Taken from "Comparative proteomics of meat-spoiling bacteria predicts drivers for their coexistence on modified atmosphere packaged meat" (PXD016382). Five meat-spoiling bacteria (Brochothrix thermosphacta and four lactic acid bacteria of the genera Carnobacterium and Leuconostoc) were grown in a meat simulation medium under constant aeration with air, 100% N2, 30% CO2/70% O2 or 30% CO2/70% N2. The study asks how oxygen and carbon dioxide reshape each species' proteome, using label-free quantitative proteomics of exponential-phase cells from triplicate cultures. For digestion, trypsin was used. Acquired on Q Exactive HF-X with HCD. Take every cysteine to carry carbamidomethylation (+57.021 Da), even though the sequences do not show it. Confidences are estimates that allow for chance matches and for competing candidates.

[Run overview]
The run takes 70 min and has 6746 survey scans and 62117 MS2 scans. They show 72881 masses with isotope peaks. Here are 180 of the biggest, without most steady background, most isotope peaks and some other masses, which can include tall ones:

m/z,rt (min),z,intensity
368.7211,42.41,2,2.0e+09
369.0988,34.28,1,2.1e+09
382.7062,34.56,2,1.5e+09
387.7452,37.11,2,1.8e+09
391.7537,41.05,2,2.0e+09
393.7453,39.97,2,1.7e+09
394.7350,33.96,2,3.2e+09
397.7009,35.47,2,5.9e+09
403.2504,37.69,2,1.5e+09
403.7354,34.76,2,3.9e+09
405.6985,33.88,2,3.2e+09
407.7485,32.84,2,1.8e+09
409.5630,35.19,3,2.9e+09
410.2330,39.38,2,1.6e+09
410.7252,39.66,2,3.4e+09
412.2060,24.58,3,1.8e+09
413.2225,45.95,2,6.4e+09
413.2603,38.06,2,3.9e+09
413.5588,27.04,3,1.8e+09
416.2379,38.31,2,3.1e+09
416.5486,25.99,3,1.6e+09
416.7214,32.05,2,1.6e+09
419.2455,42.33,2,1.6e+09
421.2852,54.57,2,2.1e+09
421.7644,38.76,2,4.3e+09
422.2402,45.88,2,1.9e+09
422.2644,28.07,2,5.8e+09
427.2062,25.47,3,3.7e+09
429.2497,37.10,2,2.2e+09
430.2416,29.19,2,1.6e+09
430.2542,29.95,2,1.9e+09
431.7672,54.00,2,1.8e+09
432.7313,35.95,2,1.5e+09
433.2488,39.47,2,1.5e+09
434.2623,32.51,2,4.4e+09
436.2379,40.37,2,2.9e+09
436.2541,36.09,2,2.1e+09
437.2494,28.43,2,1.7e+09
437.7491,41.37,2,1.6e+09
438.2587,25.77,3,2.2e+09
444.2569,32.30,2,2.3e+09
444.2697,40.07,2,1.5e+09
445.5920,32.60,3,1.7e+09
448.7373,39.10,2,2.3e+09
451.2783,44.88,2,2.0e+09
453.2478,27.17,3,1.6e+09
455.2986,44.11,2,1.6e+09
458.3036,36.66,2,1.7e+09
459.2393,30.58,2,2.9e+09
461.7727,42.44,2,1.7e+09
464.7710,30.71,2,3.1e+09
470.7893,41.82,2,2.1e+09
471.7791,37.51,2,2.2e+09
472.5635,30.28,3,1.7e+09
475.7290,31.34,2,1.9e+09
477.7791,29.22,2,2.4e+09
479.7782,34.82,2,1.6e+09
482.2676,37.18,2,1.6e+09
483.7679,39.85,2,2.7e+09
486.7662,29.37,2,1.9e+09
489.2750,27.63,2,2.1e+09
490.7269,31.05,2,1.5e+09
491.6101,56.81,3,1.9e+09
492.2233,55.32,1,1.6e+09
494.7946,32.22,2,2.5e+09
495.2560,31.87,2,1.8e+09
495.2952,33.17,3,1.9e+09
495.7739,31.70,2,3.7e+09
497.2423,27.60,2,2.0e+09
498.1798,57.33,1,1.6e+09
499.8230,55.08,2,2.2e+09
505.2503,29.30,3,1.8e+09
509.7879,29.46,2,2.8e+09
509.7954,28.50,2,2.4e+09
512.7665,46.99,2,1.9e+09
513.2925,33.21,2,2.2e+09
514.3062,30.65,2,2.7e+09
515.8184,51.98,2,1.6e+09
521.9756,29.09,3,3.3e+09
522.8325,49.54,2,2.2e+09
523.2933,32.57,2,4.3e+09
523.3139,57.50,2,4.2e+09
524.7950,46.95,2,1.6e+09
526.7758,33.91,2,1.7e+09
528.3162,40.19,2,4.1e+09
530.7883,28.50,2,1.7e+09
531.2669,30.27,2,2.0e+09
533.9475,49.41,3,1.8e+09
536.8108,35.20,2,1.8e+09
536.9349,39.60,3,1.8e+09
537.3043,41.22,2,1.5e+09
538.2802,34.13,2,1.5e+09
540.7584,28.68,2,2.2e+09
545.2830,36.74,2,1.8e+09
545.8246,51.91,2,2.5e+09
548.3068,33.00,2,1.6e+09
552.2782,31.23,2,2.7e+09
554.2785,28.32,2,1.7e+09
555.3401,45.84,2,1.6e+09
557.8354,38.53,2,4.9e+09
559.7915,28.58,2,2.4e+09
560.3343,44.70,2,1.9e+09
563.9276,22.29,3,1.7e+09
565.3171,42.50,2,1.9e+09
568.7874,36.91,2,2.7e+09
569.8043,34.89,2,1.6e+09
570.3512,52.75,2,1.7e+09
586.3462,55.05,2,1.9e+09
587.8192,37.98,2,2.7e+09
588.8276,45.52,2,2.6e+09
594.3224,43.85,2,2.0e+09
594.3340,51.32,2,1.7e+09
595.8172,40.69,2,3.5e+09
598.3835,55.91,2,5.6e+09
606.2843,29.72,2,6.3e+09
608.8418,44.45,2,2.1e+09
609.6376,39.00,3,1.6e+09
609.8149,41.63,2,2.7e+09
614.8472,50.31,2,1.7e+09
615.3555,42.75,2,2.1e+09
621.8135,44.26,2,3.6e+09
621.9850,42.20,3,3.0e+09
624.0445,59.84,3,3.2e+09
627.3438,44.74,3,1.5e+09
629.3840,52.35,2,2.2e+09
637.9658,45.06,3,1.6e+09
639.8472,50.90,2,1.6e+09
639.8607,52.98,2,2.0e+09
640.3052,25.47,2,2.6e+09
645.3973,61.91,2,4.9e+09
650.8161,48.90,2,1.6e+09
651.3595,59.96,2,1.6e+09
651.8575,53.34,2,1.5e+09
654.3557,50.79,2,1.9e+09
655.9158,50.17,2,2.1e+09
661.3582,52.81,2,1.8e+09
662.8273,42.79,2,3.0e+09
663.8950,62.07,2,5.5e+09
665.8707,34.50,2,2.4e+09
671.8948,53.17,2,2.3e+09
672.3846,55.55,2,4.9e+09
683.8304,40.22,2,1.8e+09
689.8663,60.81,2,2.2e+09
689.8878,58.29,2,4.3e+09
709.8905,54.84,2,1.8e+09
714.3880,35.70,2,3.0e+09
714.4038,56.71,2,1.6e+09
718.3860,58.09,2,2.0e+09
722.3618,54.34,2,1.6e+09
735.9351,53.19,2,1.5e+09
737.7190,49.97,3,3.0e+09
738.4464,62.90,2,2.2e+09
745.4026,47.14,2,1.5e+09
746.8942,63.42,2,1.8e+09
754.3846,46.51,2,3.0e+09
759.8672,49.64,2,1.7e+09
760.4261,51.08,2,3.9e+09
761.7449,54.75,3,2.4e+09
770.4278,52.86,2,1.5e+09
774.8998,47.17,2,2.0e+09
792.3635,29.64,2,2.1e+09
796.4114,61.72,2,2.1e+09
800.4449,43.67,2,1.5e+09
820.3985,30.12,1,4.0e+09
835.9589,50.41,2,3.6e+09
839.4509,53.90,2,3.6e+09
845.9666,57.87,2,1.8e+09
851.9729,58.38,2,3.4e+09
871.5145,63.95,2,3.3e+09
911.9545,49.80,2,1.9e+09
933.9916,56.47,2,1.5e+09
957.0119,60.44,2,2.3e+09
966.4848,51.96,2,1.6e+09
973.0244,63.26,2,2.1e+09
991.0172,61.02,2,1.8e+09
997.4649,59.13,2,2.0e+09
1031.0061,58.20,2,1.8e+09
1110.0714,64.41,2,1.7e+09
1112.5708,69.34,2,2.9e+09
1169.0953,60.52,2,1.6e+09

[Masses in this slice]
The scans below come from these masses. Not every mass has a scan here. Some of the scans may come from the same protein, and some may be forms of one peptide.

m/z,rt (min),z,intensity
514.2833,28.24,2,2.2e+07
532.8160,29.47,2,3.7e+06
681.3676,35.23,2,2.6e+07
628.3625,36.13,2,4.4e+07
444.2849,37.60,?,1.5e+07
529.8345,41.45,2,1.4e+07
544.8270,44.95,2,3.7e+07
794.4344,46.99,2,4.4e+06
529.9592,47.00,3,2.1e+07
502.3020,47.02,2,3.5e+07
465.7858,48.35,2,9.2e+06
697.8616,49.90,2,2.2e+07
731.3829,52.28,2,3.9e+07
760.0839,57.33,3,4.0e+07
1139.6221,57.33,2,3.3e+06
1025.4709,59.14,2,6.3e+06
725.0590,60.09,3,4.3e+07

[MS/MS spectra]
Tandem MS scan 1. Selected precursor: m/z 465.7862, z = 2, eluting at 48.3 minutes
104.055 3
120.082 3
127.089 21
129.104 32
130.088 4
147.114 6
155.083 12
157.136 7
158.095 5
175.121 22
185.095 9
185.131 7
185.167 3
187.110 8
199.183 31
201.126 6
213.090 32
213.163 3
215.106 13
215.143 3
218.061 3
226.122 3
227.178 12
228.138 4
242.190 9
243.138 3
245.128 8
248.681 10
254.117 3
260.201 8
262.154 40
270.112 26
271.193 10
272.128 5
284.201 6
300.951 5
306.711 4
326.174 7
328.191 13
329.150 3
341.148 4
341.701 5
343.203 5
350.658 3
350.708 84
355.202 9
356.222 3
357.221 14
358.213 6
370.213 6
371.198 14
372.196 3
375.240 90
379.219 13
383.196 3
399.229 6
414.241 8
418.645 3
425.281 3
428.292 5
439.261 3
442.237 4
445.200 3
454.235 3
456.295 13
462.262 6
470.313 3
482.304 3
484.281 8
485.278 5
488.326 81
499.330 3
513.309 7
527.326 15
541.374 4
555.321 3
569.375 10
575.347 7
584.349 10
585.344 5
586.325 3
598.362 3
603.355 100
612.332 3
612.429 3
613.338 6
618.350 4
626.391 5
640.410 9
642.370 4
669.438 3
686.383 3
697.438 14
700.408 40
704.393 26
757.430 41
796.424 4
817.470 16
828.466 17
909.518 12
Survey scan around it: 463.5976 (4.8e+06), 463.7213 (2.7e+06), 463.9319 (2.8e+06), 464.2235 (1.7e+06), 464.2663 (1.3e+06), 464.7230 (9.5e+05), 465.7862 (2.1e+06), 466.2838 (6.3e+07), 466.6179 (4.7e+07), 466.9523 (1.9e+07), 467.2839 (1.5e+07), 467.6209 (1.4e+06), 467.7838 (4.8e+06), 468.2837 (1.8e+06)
Best match: ILEISDLK
Probability: 0.90
Alternative assignments: none found
What each peak is:
129.10: y1-H2O
130.09: y1-NH3
147.11: y1
199.18: a2
227.18: b2
242.19: y2-H2O
260.20: y2
356.22: b3
357.22: y3-H2O
462.26: y4
575.35: y5
686.38: y6-H2O
704.39: y6
817.47: y7

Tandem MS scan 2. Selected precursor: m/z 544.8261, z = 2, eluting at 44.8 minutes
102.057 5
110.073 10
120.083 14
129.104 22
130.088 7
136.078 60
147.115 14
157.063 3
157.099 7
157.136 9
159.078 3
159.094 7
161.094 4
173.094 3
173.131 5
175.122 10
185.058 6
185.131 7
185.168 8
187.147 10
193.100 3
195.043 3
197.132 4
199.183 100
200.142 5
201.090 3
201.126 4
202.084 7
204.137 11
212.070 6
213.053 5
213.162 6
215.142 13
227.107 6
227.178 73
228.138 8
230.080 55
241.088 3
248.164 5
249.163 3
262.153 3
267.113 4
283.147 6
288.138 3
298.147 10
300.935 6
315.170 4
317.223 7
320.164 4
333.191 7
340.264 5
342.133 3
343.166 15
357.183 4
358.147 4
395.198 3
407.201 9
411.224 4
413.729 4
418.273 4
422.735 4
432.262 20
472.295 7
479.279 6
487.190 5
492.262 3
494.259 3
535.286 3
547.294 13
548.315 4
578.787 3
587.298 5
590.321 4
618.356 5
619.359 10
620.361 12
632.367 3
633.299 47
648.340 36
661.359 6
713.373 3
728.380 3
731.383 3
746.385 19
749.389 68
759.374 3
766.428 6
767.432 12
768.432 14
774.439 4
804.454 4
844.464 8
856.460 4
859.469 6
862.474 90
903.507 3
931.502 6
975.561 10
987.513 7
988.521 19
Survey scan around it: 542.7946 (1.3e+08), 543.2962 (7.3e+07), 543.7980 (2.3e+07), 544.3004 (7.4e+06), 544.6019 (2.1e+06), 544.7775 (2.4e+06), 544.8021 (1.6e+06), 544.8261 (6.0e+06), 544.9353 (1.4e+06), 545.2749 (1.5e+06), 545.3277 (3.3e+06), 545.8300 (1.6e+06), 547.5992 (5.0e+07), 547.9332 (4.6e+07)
Best match: LLLTTDVASR
Probability: 0.99
Alternative assignments: none found
What each peak is:
175.12: y1
199.18: a2
227.18: b2
262.15: y2
333.19: y3
340.26: b3
422.74: y8-H2O²⁺
432.26: y4
479.28: y9-H2O²⁺
547.29: y5
648.34: y6
731.38: y7-H2O
749.39: y7
844.46: y8-H2O
862.47: y8
975.56: y9

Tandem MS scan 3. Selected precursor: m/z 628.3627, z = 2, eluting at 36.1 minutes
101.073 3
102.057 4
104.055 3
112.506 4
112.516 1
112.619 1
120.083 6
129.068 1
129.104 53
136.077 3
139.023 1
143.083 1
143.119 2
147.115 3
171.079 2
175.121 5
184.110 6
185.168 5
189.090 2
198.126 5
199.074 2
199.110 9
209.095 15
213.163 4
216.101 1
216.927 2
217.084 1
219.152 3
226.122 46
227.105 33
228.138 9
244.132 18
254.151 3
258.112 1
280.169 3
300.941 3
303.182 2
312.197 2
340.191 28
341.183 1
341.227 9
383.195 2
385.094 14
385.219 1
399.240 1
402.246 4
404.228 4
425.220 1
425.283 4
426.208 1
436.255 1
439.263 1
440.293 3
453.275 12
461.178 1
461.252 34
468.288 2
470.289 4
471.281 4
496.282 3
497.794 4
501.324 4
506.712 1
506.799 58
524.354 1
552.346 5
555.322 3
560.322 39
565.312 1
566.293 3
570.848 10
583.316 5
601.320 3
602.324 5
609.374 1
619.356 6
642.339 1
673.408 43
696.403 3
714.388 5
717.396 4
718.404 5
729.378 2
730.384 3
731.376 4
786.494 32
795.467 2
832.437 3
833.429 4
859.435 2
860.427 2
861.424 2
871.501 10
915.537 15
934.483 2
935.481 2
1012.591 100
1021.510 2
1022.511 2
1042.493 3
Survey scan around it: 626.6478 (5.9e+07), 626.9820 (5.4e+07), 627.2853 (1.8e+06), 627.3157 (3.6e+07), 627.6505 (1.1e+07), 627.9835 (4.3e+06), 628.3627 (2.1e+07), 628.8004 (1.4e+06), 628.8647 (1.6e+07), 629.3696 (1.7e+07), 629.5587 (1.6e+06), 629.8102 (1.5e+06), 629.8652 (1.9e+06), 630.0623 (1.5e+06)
Best match: DKPEIIVGTAGR
Probability: 0.99
Alternative assignments: none found
What each peak is:
101.07: internal AG-CO
102.06: imm(E)
129.07: internal AG
175.12: y1
185.17: internal IV-CO
213.16: internal IV
226.12: b2-H2O
227.11: b2-NH3
244.13: b2
303.18: y3
340.19: b6-NH3²⁺
341.18: b3
404.23: y4
453.28: internal PEII
461.25: y5
468.29: internal KPEI
497.79: y10-H2O²⁺
506.80: y10²⁺
552.35: internal PEIIV
555.32: a5
560.32: y6
566.29: b5-NH3
570.85: y11²⁺
583.32: b5
619.36: precursor-H2O²⁺
673.41: y7
696.40: b6
786.49: y8
795.47: b7
915.54: y9
1012.59: y10

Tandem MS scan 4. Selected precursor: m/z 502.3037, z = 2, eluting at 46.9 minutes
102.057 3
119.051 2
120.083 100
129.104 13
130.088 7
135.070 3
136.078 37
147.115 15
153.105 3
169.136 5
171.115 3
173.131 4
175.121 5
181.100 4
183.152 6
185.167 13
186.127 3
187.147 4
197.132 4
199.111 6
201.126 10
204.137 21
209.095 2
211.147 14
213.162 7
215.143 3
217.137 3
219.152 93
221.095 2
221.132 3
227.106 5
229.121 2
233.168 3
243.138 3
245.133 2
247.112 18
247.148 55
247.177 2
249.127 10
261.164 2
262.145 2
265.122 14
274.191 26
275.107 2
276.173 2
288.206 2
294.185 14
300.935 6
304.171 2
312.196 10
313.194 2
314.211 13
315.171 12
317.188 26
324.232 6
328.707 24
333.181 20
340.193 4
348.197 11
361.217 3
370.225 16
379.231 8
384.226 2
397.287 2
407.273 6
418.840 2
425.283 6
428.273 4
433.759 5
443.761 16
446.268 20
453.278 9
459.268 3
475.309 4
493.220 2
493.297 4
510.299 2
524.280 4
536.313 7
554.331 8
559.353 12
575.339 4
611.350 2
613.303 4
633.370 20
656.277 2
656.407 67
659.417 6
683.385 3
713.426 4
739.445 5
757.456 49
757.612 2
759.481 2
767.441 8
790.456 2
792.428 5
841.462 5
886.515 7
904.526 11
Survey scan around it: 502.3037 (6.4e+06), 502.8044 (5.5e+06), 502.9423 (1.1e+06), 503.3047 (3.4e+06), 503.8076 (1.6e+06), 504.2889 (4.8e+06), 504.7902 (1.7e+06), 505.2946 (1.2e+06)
Best match: VFTPLIEGK
Probability: 0.99
Alternative assignments: none found
What each peak is:
102.06: imm(E)
120.08: imm(F)
129.10: y1-H2O
130.09: y1-NH3
147.12: y1
171.12: internal TP-CO
181.10: internal TP-H2O
183.15: internal PL-CO
186.13: y2-H2O
199.11: internal TP
204.14: y2
211.15: internal PL
215.14: internal IE-CO
219.15: a2
221.13: internal FT-CO
243.14: internal IE
247.15: b2
249.13: internal FT
294.19: internal TPL-H2O
312.20: internal TPL
315.17: y3-H2O
324.23: internal PLI
328.71: y6²⁺
333.18: y3
348.20: b3
370.23: y7-H2O²⁺
379.23: y7²⁺
425.28: internal TPLI
443.76: y8-H2O²⁺
446.27: y4
453.28: internal PLIE
459.27: internal FTPL
493.30: precursor-H2O²⁺
510.30: internal PLIEG
559.35: y5
656.41: y6
739.45: y7-H2O
757.46: y7
886.52: y8-H2O
904.53: y8

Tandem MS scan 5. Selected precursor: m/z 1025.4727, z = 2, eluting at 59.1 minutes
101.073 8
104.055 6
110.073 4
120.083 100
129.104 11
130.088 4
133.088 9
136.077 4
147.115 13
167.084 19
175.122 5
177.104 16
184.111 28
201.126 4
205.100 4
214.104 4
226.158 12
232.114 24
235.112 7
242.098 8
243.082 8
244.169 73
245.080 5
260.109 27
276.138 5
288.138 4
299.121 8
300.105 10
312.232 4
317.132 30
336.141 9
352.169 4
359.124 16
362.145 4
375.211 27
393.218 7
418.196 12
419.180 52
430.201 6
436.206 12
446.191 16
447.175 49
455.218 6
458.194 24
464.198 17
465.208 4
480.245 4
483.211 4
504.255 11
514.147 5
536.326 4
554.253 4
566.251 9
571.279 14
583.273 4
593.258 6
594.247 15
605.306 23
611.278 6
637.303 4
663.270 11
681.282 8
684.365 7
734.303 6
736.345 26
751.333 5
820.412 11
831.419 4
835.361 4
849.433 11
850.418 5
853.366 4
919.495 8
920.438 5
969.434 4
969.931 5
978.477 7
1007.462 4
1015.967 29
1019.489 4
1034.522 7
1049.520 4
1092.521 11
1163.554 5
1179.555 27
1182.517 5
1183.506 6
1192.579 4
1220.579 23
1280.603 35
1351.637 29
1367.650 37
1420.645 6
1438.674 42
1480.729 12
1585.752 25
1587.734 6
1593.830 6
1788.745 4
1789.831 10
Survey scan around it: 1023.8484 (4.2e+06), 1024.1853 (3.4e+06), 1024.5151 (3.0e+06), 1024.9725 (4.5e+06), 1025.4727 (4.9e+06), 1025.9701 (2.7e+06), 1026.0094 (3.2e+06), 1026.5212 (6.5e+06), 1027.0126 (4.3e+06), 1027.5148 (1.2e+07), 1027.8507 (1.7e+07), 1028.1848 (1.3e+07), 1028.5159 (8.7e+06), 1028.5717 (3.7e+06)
Best match: QMGFFSATSNEIMTEMPK isolated at M+1
Probability: 0.99
Alternative assignments: none found
What each peak is:
101.07: a1
104.06: imm(M)
120.08: imm(F)
129.10: y1-H2O
130.09: y1-NH3
147.12: y1
177.10: internal GF-CO
205.10: internal GF
226.16: y2-H2O
232.11: a2
235.11: internal FS
242.10: b2-H2O
243.08: b2-NH3
244.17: y2
260.11: b2
299.12: b3-H2O
300.11: b3-NH3
317.13: b3
336.14: internal MGF
352.17: internal GFF
362.15: internal MTE
375.21: y3
436.21: a4
446.19: b4-H2O
447.18: b4-NH3
464.20: b4
483.21: internal MGFF
504.26: y4
593.26: b5-H2O
594.25: b5-NH3
605.31: y5
611.28: b5
681.28: b6-NH3
736.35: y6
751.33: b7-H2O
831.42: y7-H2O
849.43: y7
853.37: b8-NH3
978.48: y8
1015.97: precursor-H2O²⁺
1092.52: y9
1179.56: y10
1280.60: y11
1351.64: y12
1438.67: y13
1585.75: y14
1788.75: b16-NH3
1789.83: y16

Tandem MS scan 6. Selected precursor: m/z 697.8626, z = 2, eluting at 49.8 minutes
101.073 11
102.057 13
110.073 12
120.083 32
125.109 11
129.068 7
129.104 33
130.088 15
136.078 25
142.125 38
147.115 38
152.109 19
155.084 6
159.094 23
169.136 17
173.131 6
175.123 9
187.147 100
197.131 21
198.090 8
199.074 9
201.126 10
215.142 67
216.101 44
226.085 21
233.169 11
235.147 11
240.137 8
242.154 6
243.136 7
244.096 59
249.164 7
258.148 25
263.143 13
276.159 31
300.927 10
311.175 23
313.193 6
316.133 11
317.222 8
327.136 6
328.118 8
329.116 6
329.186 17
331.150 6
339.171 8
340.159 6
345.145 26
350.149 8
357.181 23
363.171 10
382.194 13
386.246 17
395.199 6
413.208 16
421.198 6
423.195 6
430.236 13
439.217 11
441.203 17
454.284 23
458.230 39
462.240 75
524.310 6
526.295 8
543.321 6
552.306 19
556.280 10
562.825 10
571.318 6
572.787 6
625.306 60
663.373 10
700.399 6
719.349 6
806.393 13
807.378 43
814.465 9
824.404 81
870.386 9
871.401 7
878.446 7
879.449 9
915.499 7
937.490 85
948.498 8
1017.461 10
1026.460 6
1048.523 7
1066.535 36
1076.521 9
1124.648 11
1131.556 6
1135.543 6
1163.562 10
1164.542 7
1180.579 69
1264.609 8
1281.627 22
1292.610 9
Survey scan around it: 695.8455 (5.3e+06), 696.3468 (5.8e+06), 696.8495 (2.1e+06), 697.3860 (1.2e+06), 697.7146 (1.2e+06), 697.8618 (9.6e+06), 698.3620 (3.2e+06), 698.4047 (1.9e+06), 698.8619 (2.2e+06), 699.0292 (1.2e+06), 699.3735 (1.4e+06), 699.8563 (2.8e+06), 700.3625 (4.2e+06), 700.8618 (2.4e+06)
Best match: LTNELQAYWEK
Probability: 0.99
Alternative assignments: none found
What each peak is:
101.07: imm(Q)
102.06: imm(E)
129.10: y1-H2O
130.09: y1-NH3
136.08: imm(Y)
147.12: y1
159.09: imm(W)
187.15: a2
197.13: b2-H2O
198.09: internal TN-H2O
215.14: b2
216.10: internal TN
226.09: internal NE-H2O
242.15: internal LQ
243.14: internal EL
244.10: internal NE
258.15: y2-H2O
276.16: y2
311.18: b3-H2O
313.19: internal LQA
316.13: internal WE
327.14: internal TNE-H2O
329.19: b3
339.17: internal NEL-H2O
340.16: y5-NH3²⁺
345.15: internal TNE
357.18: internal NEL
363.17: internal QAY
430.24: a4
441.20: b4-NH3
458.23: b4
462.24: y3
543.32: a5
571.32: b5
625.31: y4
806.39: y6-H2O
807.38: y6-NH3
824.40: y6
937.49: y7
1048.52: y8-H2O
1066.54: y8
1163.56: y9-NH3
1180.58: y9
1264.61: y10-NH3
1281.63: y10

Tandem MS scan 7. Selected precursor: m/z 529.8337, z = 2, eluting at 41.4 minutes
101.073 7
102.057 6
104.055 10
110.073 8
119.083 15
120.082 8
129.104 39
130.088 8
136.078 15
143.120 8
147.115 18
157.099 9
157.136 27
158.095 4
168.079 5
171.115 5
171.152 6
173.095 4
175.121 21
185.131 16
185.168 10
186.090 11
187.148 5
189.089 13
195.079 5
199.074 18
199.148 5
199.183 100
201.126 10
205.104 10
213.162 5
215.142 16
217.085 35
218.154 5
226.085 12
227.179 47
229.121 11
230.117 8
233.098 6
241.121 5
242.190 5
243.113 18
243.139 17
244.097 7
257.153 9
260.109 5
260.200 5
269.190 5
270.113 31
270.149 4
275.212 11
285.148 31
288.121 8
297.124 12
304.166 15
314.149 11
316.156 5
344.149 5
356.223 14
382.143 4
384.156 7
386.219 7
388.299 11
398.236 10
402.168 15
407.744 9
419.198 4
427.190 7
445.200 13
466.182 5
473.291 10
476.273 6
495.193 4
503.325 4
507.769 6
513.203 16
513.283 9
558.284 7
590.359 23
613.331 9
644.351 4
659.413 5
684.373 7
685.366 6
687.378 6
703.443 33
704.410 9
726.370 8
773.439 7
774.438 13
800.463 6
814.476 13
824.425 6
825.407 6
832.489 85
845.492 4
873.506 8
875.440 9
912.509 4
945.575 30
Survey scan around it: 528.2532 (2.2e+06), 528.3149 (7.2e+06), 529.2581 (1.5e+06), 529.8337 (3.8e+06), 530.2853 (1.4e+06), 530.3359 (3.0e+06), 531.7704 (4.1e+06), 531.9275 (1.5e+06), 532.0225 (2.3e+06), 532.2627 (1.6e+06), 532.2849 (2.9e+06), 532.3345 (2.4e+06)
Compared with scan 1, the neutral mass is about 128.10 Da heavier. Recurring here: scan 1's b2, b3 and y1. Moved by the same mass: scan 1's y2 to 388.30 (y3 here), y4 to 590.36 (y5 here), y5 to 703.44 (y6 here), y6 to 832.49 (y7 here), y7 to 945.58 (y8 here).
Best match: ILEISDLKK
Probability: 0.99
Alternative assignments: none found
What each peak is:
102.06: imm(E)
129.10: y1-H2O
130.09: y1-NH3
147.12: y1
199.18: a2
227.18: b2
275.21: y2
316.16: internal ISD
356.22: b3
388.30: y3
407.74: y7-H2O²⁺
445.20: internal EISD
473.29: y8²⁺
503.33: y4
590.36: y5
703.44: y6
814.48: y7-H2O
832.49: y7
945.58: y8

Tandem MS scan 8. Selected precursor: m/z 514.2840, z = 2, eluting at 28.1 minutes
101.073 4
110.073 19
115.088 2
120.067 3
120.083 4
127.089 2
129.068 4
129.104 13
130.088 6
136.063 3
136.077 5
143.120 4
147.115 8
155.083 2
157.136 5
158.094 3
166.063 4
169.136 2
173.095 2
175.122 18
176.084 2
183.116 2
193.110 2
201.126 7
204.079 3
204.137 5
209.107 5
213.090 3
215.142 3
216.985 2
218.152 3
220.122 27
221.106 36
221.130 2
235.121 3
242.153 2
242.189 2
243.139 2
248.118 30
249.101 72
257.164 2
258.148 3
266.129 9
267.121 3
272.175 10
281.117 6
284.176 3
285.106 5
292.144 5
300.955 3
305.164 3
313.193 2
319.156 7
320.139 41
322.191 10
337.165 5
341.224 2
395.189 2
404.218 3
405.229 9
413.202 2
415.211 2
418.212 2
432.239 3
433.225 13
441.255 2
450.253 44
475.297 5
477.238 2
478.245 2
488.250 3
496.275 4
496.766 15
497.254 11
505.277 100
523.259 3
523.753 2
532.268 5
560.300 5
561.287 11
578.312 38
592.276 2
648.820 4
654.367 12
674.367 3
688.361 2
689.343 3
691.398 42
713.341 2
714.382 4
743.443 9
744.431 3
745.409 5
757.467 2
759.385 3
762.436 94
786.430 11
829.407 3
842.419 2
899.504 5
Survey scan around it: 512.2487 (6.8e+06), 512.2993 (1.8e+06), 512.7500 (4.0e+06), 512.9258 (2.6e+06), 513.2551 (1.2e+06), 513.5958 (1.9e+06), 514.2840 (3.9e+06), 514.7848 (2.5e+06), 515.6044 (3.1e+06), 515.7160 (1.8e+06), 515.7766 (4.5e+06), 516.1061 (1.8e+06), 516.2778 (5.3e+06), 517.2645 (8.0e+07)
Best match: QHALQQFR
Probability: 0.99
Alternative assignments: none found
What each peak is:
101.07: a1
110.07: imm(H)
120.08: imm(F)
158.09: y1-NH3
175.12: y1
209.11: internal HA
242.15: internal LQ
248.12: b2-H2O
249.10: b2-NH3
266.13: b2
305.16: y2-NH3
313.19: internal ALQ
319.16: b3-H2O
320.14: b3-NH3
322.19: y2
337.17: b3
432.24: b4-H2O
433.23: b4-NH3
441.26: internal ALQQ
450.25: b4
505.28: precursor-H2O²⁺
560.30: b5-H2O
561.29: b5-NH3
578.31: b5
674.37: y5-NH3
688.36: b6-H2O
689.34: b6-NH3
691.40: y5
745.41: y6-NH3
762.44: y6
899.50: y7

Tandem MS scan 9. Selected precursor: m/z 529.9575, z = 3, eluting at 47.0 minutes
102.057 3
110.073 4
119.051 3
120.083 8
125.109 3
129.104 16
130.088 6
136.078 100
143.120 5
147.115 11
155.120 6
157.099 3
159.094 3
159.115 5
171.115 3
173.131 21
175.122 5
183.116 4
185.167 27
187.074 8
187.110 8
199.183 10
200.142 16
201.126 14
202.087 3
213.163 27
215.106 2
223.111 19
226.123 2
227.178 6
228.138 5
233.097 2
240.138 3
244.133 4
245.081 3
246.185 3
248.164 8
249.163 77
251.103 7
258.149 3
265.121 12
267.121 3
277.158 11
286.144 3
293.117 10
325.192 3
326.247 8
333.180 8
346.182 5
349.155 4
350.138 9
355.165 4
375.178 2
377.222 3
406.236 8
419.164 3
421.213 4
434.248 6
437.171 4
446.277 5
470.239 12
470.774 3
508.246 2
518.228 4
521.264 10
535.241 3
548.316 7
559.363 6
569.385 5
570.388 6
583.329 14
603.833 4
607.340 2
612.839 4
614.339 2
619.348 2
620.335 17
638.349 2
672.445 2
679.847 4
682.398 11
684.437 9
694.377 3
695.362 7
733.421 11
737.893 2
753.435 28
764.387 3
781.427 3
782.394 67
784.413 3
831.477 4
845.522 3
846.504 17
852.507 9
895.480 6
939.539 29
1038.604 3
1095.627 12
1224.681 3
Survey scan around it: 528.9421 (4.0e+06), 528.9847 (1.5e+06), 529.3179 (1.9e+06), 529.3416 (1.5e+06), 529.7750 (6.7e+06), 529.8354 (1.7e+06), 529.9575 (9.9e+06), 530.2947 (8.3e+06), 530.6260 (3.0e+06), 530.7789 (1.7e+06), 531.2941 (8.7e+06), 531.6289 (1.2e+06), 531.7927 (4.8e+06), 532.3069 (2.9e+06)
Best match: LSYEGVSVAVLHGEK
Probability: 0.99
Alternative assignments: none found
What each peak is:
102.06: imm(E)
110.07: imm(H)
129.10: y1-H2O
130.09: y1-NH3
136.08: imm(Y)
147.12: y1
173.13: a2
183.12: b2-H2O
201.13: b2
226.12: internal GVS-H2O
244.13: internal GVS
258.15: y2-H2O
286.14: internal EGV
333.18: y3
346.18: b3-H2O
350.14: internal YEG
377.22: y7²⁺
437.17: internal SYEG
470.24: y4
548.32: y11²⁺
583.33: y5
603.83: y12-H2O²⁺
612.84: y12²⁺
619.35: b12-H2O²⁺
682.40: y6
694.38: y13²⁺
737.89: y14²⁺
753.44: y7
852.51: y8
939.54: y9
1038.60: y10
1095.63: y11
1224.68: y12

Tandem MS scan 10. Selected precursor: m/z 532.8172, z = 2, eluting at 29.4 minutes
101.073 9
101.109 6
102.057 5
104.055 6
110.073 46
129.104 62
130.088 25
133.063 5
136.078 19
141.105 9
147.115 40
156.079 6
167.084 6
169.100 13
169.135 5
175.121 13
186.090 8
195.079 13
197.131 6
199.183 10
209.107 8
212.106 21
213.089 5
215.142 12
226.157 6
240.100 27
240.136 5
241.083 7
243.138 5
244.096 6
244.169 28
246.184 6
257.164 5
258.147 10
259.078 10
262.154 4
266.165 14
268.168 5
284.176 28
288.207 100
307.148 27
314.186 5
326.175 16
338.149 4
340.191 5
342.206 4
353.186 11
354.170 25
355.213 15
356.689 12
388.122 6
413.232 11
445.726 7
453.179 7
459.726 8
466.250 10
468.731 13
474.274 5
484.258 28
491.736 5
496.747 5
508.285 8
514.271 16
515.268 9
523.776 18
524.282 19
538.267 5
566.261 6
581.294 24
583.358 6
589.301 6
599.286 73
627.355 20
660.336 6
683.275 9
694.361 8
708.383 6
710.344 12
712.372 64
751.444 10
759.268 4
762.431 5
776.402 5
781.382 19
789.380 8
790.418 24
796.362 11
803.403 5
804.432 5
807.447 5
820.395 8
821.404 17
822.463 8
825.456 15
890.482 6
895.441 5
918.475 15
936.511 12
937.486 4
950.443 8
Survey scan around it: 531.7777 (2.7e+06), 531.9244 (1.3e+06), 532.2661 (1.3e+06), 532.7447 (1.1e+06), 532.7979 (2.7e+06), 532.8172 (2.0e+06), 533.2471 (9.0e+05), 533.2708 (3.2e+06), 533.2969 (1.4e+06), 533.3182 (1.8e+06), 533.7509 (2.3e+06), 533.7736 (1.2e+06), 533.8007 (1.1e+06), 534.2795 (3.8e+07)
Best match: KNAPAPEIPK
Probability: 0.90
Alternative assignments: none found
What each peak is:
101.11: a1
102.06: imm(E)
129.10: y1-H2O
130.09: y1-NH3
147.12: y1
226.16: y2-H2O
244.17: y2
314.19: b3
583.36: y5
708.38: b7
751.44: y7
804.43: b8-NH3
Probable co-eluting peptide: QM[Oxidation]EADADIR/2 at m/z 532.74, with y1 175.12, y2 288.21, y4 474.27, y5 589.30, y6 660.34, y7 789.38

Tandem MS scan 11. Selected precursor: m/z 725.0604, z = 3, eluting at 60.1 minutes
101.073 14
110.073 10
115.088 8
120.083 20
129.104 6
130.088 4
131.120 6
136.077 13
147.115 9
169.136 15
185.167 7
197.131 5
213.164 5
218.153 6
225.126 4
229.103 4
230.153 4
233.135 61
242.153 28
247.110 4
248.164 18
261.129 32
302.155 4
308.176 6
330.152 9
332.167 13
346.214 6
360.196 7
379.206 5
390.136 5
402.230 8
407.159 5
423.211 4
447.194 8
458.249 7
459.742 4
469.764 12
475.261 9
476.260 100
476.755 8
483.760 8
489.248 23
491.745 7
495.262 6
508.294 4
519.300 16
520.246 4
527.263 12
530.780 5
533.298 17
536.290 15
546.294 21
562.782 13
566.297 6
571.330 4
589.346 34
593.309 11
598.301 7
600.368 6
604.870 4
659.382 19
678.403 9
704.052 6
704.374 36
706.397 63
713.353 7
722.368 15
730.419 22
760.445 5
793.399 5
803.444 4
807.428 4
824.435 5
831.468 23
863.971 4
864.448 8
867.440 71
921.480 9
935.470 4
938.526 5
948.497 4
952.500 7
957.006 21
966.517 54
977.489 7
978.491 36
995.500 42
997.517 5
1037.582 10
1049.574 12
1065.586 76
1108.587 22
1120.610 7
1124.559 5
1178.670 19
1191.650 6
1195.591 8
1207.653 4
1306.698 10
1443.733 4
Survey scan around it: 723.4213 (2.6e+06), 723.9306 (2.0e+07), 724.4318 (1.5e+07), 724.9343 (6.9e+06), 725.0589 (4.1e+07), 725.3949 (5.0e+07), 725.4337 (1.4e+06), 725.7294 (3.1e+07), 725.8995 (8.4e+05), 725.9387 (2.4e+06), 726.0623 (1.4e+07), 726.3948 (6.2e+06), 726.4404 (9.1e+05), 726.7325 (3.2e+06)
Best match: GLDIHGLPYVIQYDLPMTK
Probability: 0.99
Alternative assignments: none found
What each peak is:
101.07: imm(Q)
110.07: imm(H)
129.10: y1-H2O
130.09: y1-NH3
136.08: imm(Y)
147.12: y1
185.17: internal VI-CO
213.16: internal VI
229.10: internal PM
230.15: y2-H2O
242.15: internal IQ
248.16: y2
308.18: internal IHG
330.15: internal PMT
360.20: internal PYV
379.21: y3
402.23: b8²⁺
407.16: internal QYD
458.25: y4-H2O
476.26: y4
483.76: b9²⁺
489.25: y8-H2O²⁺
508.29: a5
520.25: internal IQYD
533.30: b10²⁺
536.29: b5
571.33: y5-H2O
589.35: y5
593.31: b6
678.40: a7
704.37: y6
706.40: b7
803.44: b8
867.44: y7
938.53: a9
966.52: b9
977.49: y8-H2O
995.50: y8
1049.57: y18-H2O²⁺
1065.59: b10
1108.59: y9
1178.67: b11
1207.65: y10
Probable co-eluting peptide: M[Oxidation]LADIAVHDAAAFTALAEQAK/3 at m/z 725.05, with y2 218.15, b2 261.13, b3 332.17, y3 346.21, b4 447.19, y4 475.26, y5 546.29, y6 659.38, y7 730.42, y8 831.47, y11 1120.61, b11 1124.56, y12 1191.65, b12 1195.59, y14 1443.73

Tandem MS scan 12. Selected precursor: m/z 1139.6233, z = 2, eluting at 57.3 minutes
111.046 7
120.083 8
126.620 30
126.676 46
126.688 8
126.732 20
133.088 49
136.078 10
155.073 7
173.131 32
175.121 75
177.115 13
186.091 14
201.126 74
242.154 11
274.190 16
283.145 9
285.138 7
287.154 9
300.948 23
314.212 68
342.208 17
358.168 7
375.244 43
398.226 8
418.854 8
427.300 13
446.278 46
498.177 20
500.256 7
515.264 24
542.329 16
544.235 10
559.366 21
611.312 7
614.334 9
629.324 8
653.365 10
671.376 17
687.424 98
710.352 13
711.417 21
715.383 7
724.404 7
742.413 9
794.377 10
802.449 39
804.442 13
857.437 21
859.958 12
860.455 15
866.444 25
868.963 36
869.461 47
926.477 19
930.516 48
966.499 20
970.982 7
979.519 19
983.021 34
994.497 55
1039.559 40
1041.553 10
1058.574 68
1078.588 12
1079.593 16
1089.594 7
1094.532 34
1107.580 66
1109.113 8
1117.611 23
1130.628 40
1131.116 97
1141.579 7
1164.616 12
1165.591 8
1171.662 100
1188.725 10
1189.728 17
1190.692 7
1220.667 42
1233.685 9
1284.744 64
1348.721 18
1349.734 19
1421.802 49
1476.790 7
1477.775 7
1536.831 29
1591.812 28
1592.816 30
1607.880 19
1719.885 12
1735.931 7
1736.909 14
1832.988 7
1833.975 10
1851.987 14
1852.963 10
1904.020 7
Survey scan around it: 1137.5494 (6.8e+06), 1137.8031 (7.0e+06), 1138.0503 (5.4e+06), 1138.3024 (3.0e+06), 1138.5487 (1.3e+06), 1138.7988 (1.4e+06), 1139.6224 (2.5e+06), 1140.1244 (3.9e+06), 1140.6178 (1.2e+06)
Best match: TVILDEADHLLQQDQLATVR
Probability: 0.99
Alternative assignments: none found
What each peak is:
173.13: a2
175.12: y1
201.13: b2
242.15: internal LQ
274.19: y2
314.21: b3
342.21: internal ILD
358.17: internal LDE
375.24: y3
427.30: b4
446.28: y4
542.33: b5
559.37: y5
653.37: b6-H2O
671.38: b6
687.42: y6
724.40: b7-H2O
742.41: b7
802.45: y7
804.44: y14²⁺
857.44: b8
859.96: y15-H2O²⁺
860.46: b15²⁺
868.96: y15²⁺
869.46: y15²⁺ isotope
926.48: y16²⁺
930.52: y8
966.50: a9
983.02: y17²⁺
994.50: b9
1039.56: y18²⁺
1041.55: y9-NH3
1058.57: y9
1079.59: a10
1107.58: b10
1130.63: precursor-H2O²⁺
1131.12: precursor-NH3²⁺
1171.66: y10
1220.67: b11
1284.74: y11
1348.72: b12
1349.73: b12 isotope
1421.80: y12
1476.79: b13
1536.83: y13
1591.81: b14
1592.82: b14 isotope
1607.88: y14
1719.89: b15
1736.91: y15
1832.99: b16
1904.02: b17

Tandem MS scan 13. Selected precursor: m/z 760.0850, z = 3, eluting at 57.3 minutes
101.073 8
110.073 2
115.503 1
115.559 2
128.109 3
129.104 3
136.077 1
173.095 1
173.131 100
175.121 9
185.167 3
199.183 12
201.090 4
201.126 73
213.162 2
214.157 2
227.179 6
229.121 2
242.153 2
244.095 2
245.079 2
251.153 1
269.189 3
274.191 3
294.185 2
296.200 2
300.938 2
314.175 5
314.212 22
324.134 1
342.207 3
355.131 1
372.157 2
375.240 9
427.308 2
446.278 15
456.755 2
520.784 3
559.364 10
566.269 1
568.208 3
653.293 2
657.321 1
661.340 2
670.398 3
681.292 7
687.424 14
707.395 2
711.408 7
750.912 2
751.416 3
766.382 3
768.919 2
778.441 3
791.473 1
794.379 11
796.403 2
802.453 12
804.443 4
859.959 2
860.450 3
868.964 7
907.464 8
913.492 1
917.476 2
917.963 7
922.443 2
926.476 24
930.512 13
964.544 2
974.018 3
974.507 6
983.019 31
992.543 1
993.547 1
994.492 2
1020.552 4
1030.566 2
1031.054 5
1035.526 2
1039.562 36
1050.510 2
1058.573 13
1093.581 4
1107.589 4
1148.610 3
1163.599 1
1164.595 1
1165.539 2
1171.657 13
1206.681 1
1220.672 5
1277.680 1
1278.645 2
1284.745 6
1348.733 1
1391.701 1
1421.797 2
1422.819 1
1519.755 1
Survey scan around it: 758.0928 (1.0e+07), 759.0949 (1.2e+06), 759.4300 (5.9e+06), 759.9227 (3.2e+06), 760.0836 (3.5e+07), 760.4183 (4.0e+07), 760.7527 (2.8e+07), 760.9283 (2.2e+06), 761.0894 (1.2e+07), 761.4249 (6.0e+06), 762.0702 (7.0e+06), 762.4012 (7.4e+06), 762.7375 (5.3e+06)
Same neutral mass as scan 12, in a different charge state and at about the same time. Recurring here: scan 12's y10, y11, y12, y14²⁺, y15²⁺, y16²⁺, y17²⁺ and y18²⁺.
Best match: TVILDEADHLLQQDQLATVR
Probability: 0.99
Alternative assignments: none found
What each peak is:
101.07: imm(Q)
110.07: imm(H)
173.10: internal AT
173.13: a2
175.12: y1
185.17: internal VI-CO
199.18: internal IL-CO
201.09: internal EA
201.13: b2
213.16: internal VI
214.16: internal LQ-CO
227.18: internal IL
229.12: internal LD
242.15: internal LQ
244.10: internal QD
245.08: internal DE
251.15: internal HL
274.19: y2
296.20: b3-H2O
314.21: b3
324.13: internal ADH
342.21: internal ILD
372.16: internal QQD
375.24: y3
446.28: y4
456.76: y8-H2O²⁺
520.78: y9-H2O²⁺
559.36: y5
670.40: y6-NH3
687.42: y6
711.41: y12²⁺
768.92: y13²⁺
802.45: y7
804.44: y14²⁺
859.96: y15-H2O²⁺
860.45: y15-NH3²⁺
868.96: y15²⁺
913.49: y8-NH3
917.48: y16-H2O²⁺
917.96: y16-NH3²⁺
926.48: y16²⁺
930.51: y8
974.02: y17-H2O²⁺
974.51: y17-NH3²⁺
983.02: y17²⁺
994.49: b9
1030.57: y18-H2O²⁺
1031.05: y18-NH3²⁺
1039.56: y18²⁺
1058.57: y9
1107.59: b10
1171.66: y10
1220.67: b11
1284.75: y11
1348.73: b12
1421.80: y12

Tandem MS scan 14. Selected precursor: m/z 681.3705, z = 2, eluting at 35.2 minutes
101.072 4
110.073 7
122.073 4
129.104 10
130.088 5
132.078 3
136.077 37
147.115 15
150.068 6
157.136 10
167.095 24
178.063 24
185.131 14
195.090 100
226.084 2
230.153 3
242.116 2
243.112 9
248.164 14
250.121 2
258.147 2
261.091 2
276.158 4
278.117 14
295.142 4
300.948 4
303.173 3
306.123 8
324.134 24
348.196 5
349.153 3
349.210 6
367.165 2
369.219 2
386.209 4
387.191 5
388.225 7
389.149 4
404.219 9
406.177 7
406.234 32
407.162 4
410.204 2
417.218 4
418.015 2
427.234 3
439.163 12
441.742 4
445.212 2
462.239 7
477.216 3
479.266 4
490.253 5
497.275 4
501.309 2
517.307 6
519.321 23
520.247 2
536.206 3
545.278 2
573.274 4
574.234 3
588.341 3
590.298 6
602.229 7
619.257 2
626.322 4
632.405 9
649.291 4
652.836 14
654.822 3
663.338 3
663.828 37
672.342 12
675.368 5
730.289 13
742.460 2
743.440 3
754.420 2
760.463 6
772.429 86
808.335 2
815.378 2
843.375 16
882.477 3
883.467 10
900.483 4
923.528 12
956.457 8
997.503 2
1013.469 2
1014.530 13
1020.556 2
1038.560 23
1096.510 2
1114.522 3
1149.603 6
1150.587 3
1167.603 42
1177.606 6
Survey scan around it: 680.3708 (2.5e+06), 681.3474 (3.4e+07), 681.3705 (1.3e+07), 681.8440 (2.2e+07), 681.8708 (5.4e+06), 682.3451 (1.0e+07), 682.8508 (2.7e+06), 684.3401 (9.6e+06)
Best match: LAYNQPSAIQEK
Probability: 0.90
Alternative assignments: none found
What each peak is:
101.07: imm(Q)
129.10: y1-H2O
130.09: y1-NH3
136.08: imm(Y)
147.12: y1
157.14: a2
185.13: b2
258.15: y2-H2O
276.16: y2
348.20: b3
349.15: internal AYN
369.22: internal PSAI
386.21: y3-H2O
387.19: y3-NH3
404.22: y3
406.18: internal YNQ
441.74: y8-H2O²⁺
445.21: b4-NH3
462.24: b4
477.22: internal AYNQ
497.28: internal PSAIQ
517.31: y4
573.27: b5-NH3
588.34: y5
590.30: b5
626.32: internal PSAIQE
675.37: y6
754.42: y7-H2O
772.43: y7
882.48: y8-H2O
883.47: y8-NH3
900.48: y8
997.50: y9-NH3
1014.53: y9
1177.61: y10

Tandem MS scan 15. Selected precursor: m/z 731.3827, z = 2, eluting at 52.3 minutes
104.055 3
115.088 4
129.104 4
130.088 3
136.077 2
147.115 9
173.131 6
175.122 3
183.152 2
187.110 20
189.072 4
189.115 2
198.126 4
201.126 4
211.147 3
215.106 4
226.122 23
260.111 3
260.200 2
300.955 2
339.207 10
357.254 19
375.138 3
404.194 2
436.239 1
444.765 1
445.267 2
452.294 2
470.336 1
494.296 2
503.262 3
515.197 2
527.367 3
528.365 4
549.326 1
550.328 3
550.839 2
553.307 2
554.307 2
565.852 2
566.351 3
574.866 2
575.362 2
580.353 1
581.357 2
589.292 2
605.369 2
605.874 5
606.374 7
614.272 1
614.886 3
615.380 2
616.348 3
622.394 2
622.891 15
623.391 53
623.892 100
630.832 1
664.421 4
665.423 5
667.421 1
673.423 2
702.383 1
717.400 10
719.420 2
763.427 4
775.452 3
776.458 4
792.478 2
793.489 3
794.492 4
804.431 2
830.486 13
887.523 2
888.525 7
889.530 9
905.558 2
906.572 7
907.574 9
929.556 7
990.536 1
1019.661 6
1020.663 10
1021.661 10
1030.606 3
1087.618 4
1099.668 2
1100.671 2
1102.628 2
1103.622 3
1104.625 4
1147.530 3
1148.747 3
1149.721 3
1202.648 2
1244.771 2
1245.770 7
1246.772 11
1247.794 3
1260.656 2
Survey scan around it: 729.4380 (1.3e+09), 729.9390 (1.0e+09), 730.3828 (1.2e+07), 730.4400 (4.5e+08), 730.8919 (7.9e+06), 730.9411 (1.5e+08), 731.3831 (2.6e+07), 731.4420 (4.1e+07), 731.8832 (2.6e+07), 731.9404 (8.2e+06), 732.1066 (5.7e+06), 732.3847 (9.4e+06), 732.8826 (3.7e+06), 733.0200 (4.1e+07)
Best match: MGADGTVLTLVNDR
Probability: 0.90
Alternative assignments: none found
What each peak is:
104.06: imm(M)
175.12: y1
189.07: b2
260.11: b3
375.14: b4
404.19: y3
503.26: y4
515.20: b6-H2O
614.27: b7-H2O
616.35: y5
717.40: y6
830.49: y7
929.56: y8
1030.61: y9
1087.62: y10
1202.65: y11

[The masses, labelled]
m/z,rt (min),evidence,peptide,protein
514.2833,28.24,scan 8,QHALQQFR,RNA helicase (A0A2R7ZYS2)
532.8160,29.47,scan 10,KNAPAPEIPK,RNA helicase (A0A2R7ZYS2)
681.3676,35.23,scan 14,LAYNQPSAIQEK,RNA helicase (A0A2R7ZYS2)
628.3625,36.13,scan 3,DKPEIIVGTAGR,RNA helicase (A0A2R7ZYS2)
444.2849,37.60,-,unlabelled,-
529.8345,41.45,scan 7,ILEISDLKK,RNA helicase (A0A2R7ZYS2)
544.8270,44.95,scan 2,LLLTTDVASR,RNA helicase (A0A2R7ZYS2)
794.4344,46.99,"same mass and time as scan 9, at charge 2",LSYEGVSVAVLHGEK,RNA helicase (A0A2R7ZYS2)
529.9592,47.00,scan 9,LSYEGVSVAVLHGEK,RNA helicase (A0A2R7ZYS2)
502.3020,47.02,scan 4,VFTPLIEGK,RNA helicase (A0A2R7ZYS2)
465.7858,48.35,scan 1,ILEISDLK,RNA helicase (A0A2R7ZYS2)
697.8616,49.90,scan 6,LTNELQAYWEK,RNA helicase (A0A2R7ZYS2)
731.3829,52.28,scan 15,MGADGTVLTLVNDR,RNA helicase (A0A2R7ZYS2)
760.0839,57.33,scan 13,TVILDEADHLLQQDQLATVR,RNA helicase (A0A2R7ZYS2)
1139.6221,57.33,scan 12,TVILDEADHLLQQDQLATVR,RNA helicase (A0A2R7ZYS2)
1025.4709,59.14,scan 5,QMGFFSATSNEIMTEMPK isolated at M+1,RNA helicase (A0A2R7ZYS2)
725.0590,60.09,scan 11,GLDIHGLPYVIQYDLPMTK,RNA helicase (A0A2R7ZYS2)

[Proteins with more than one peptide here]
- Scans 1, 2, 3, 4, 5, 6, 7, 8, 9, 10, 11, 12, 13, 14 and 15: 14 peptides of RNA helicase (CKN69_01810, A0A2R7ZYS2). These scans cover residues 4-35, 113-133, 141-160, 171-188, 253-267, 273-280, 286-314, 327-340 and 394-403 of its 423 residues.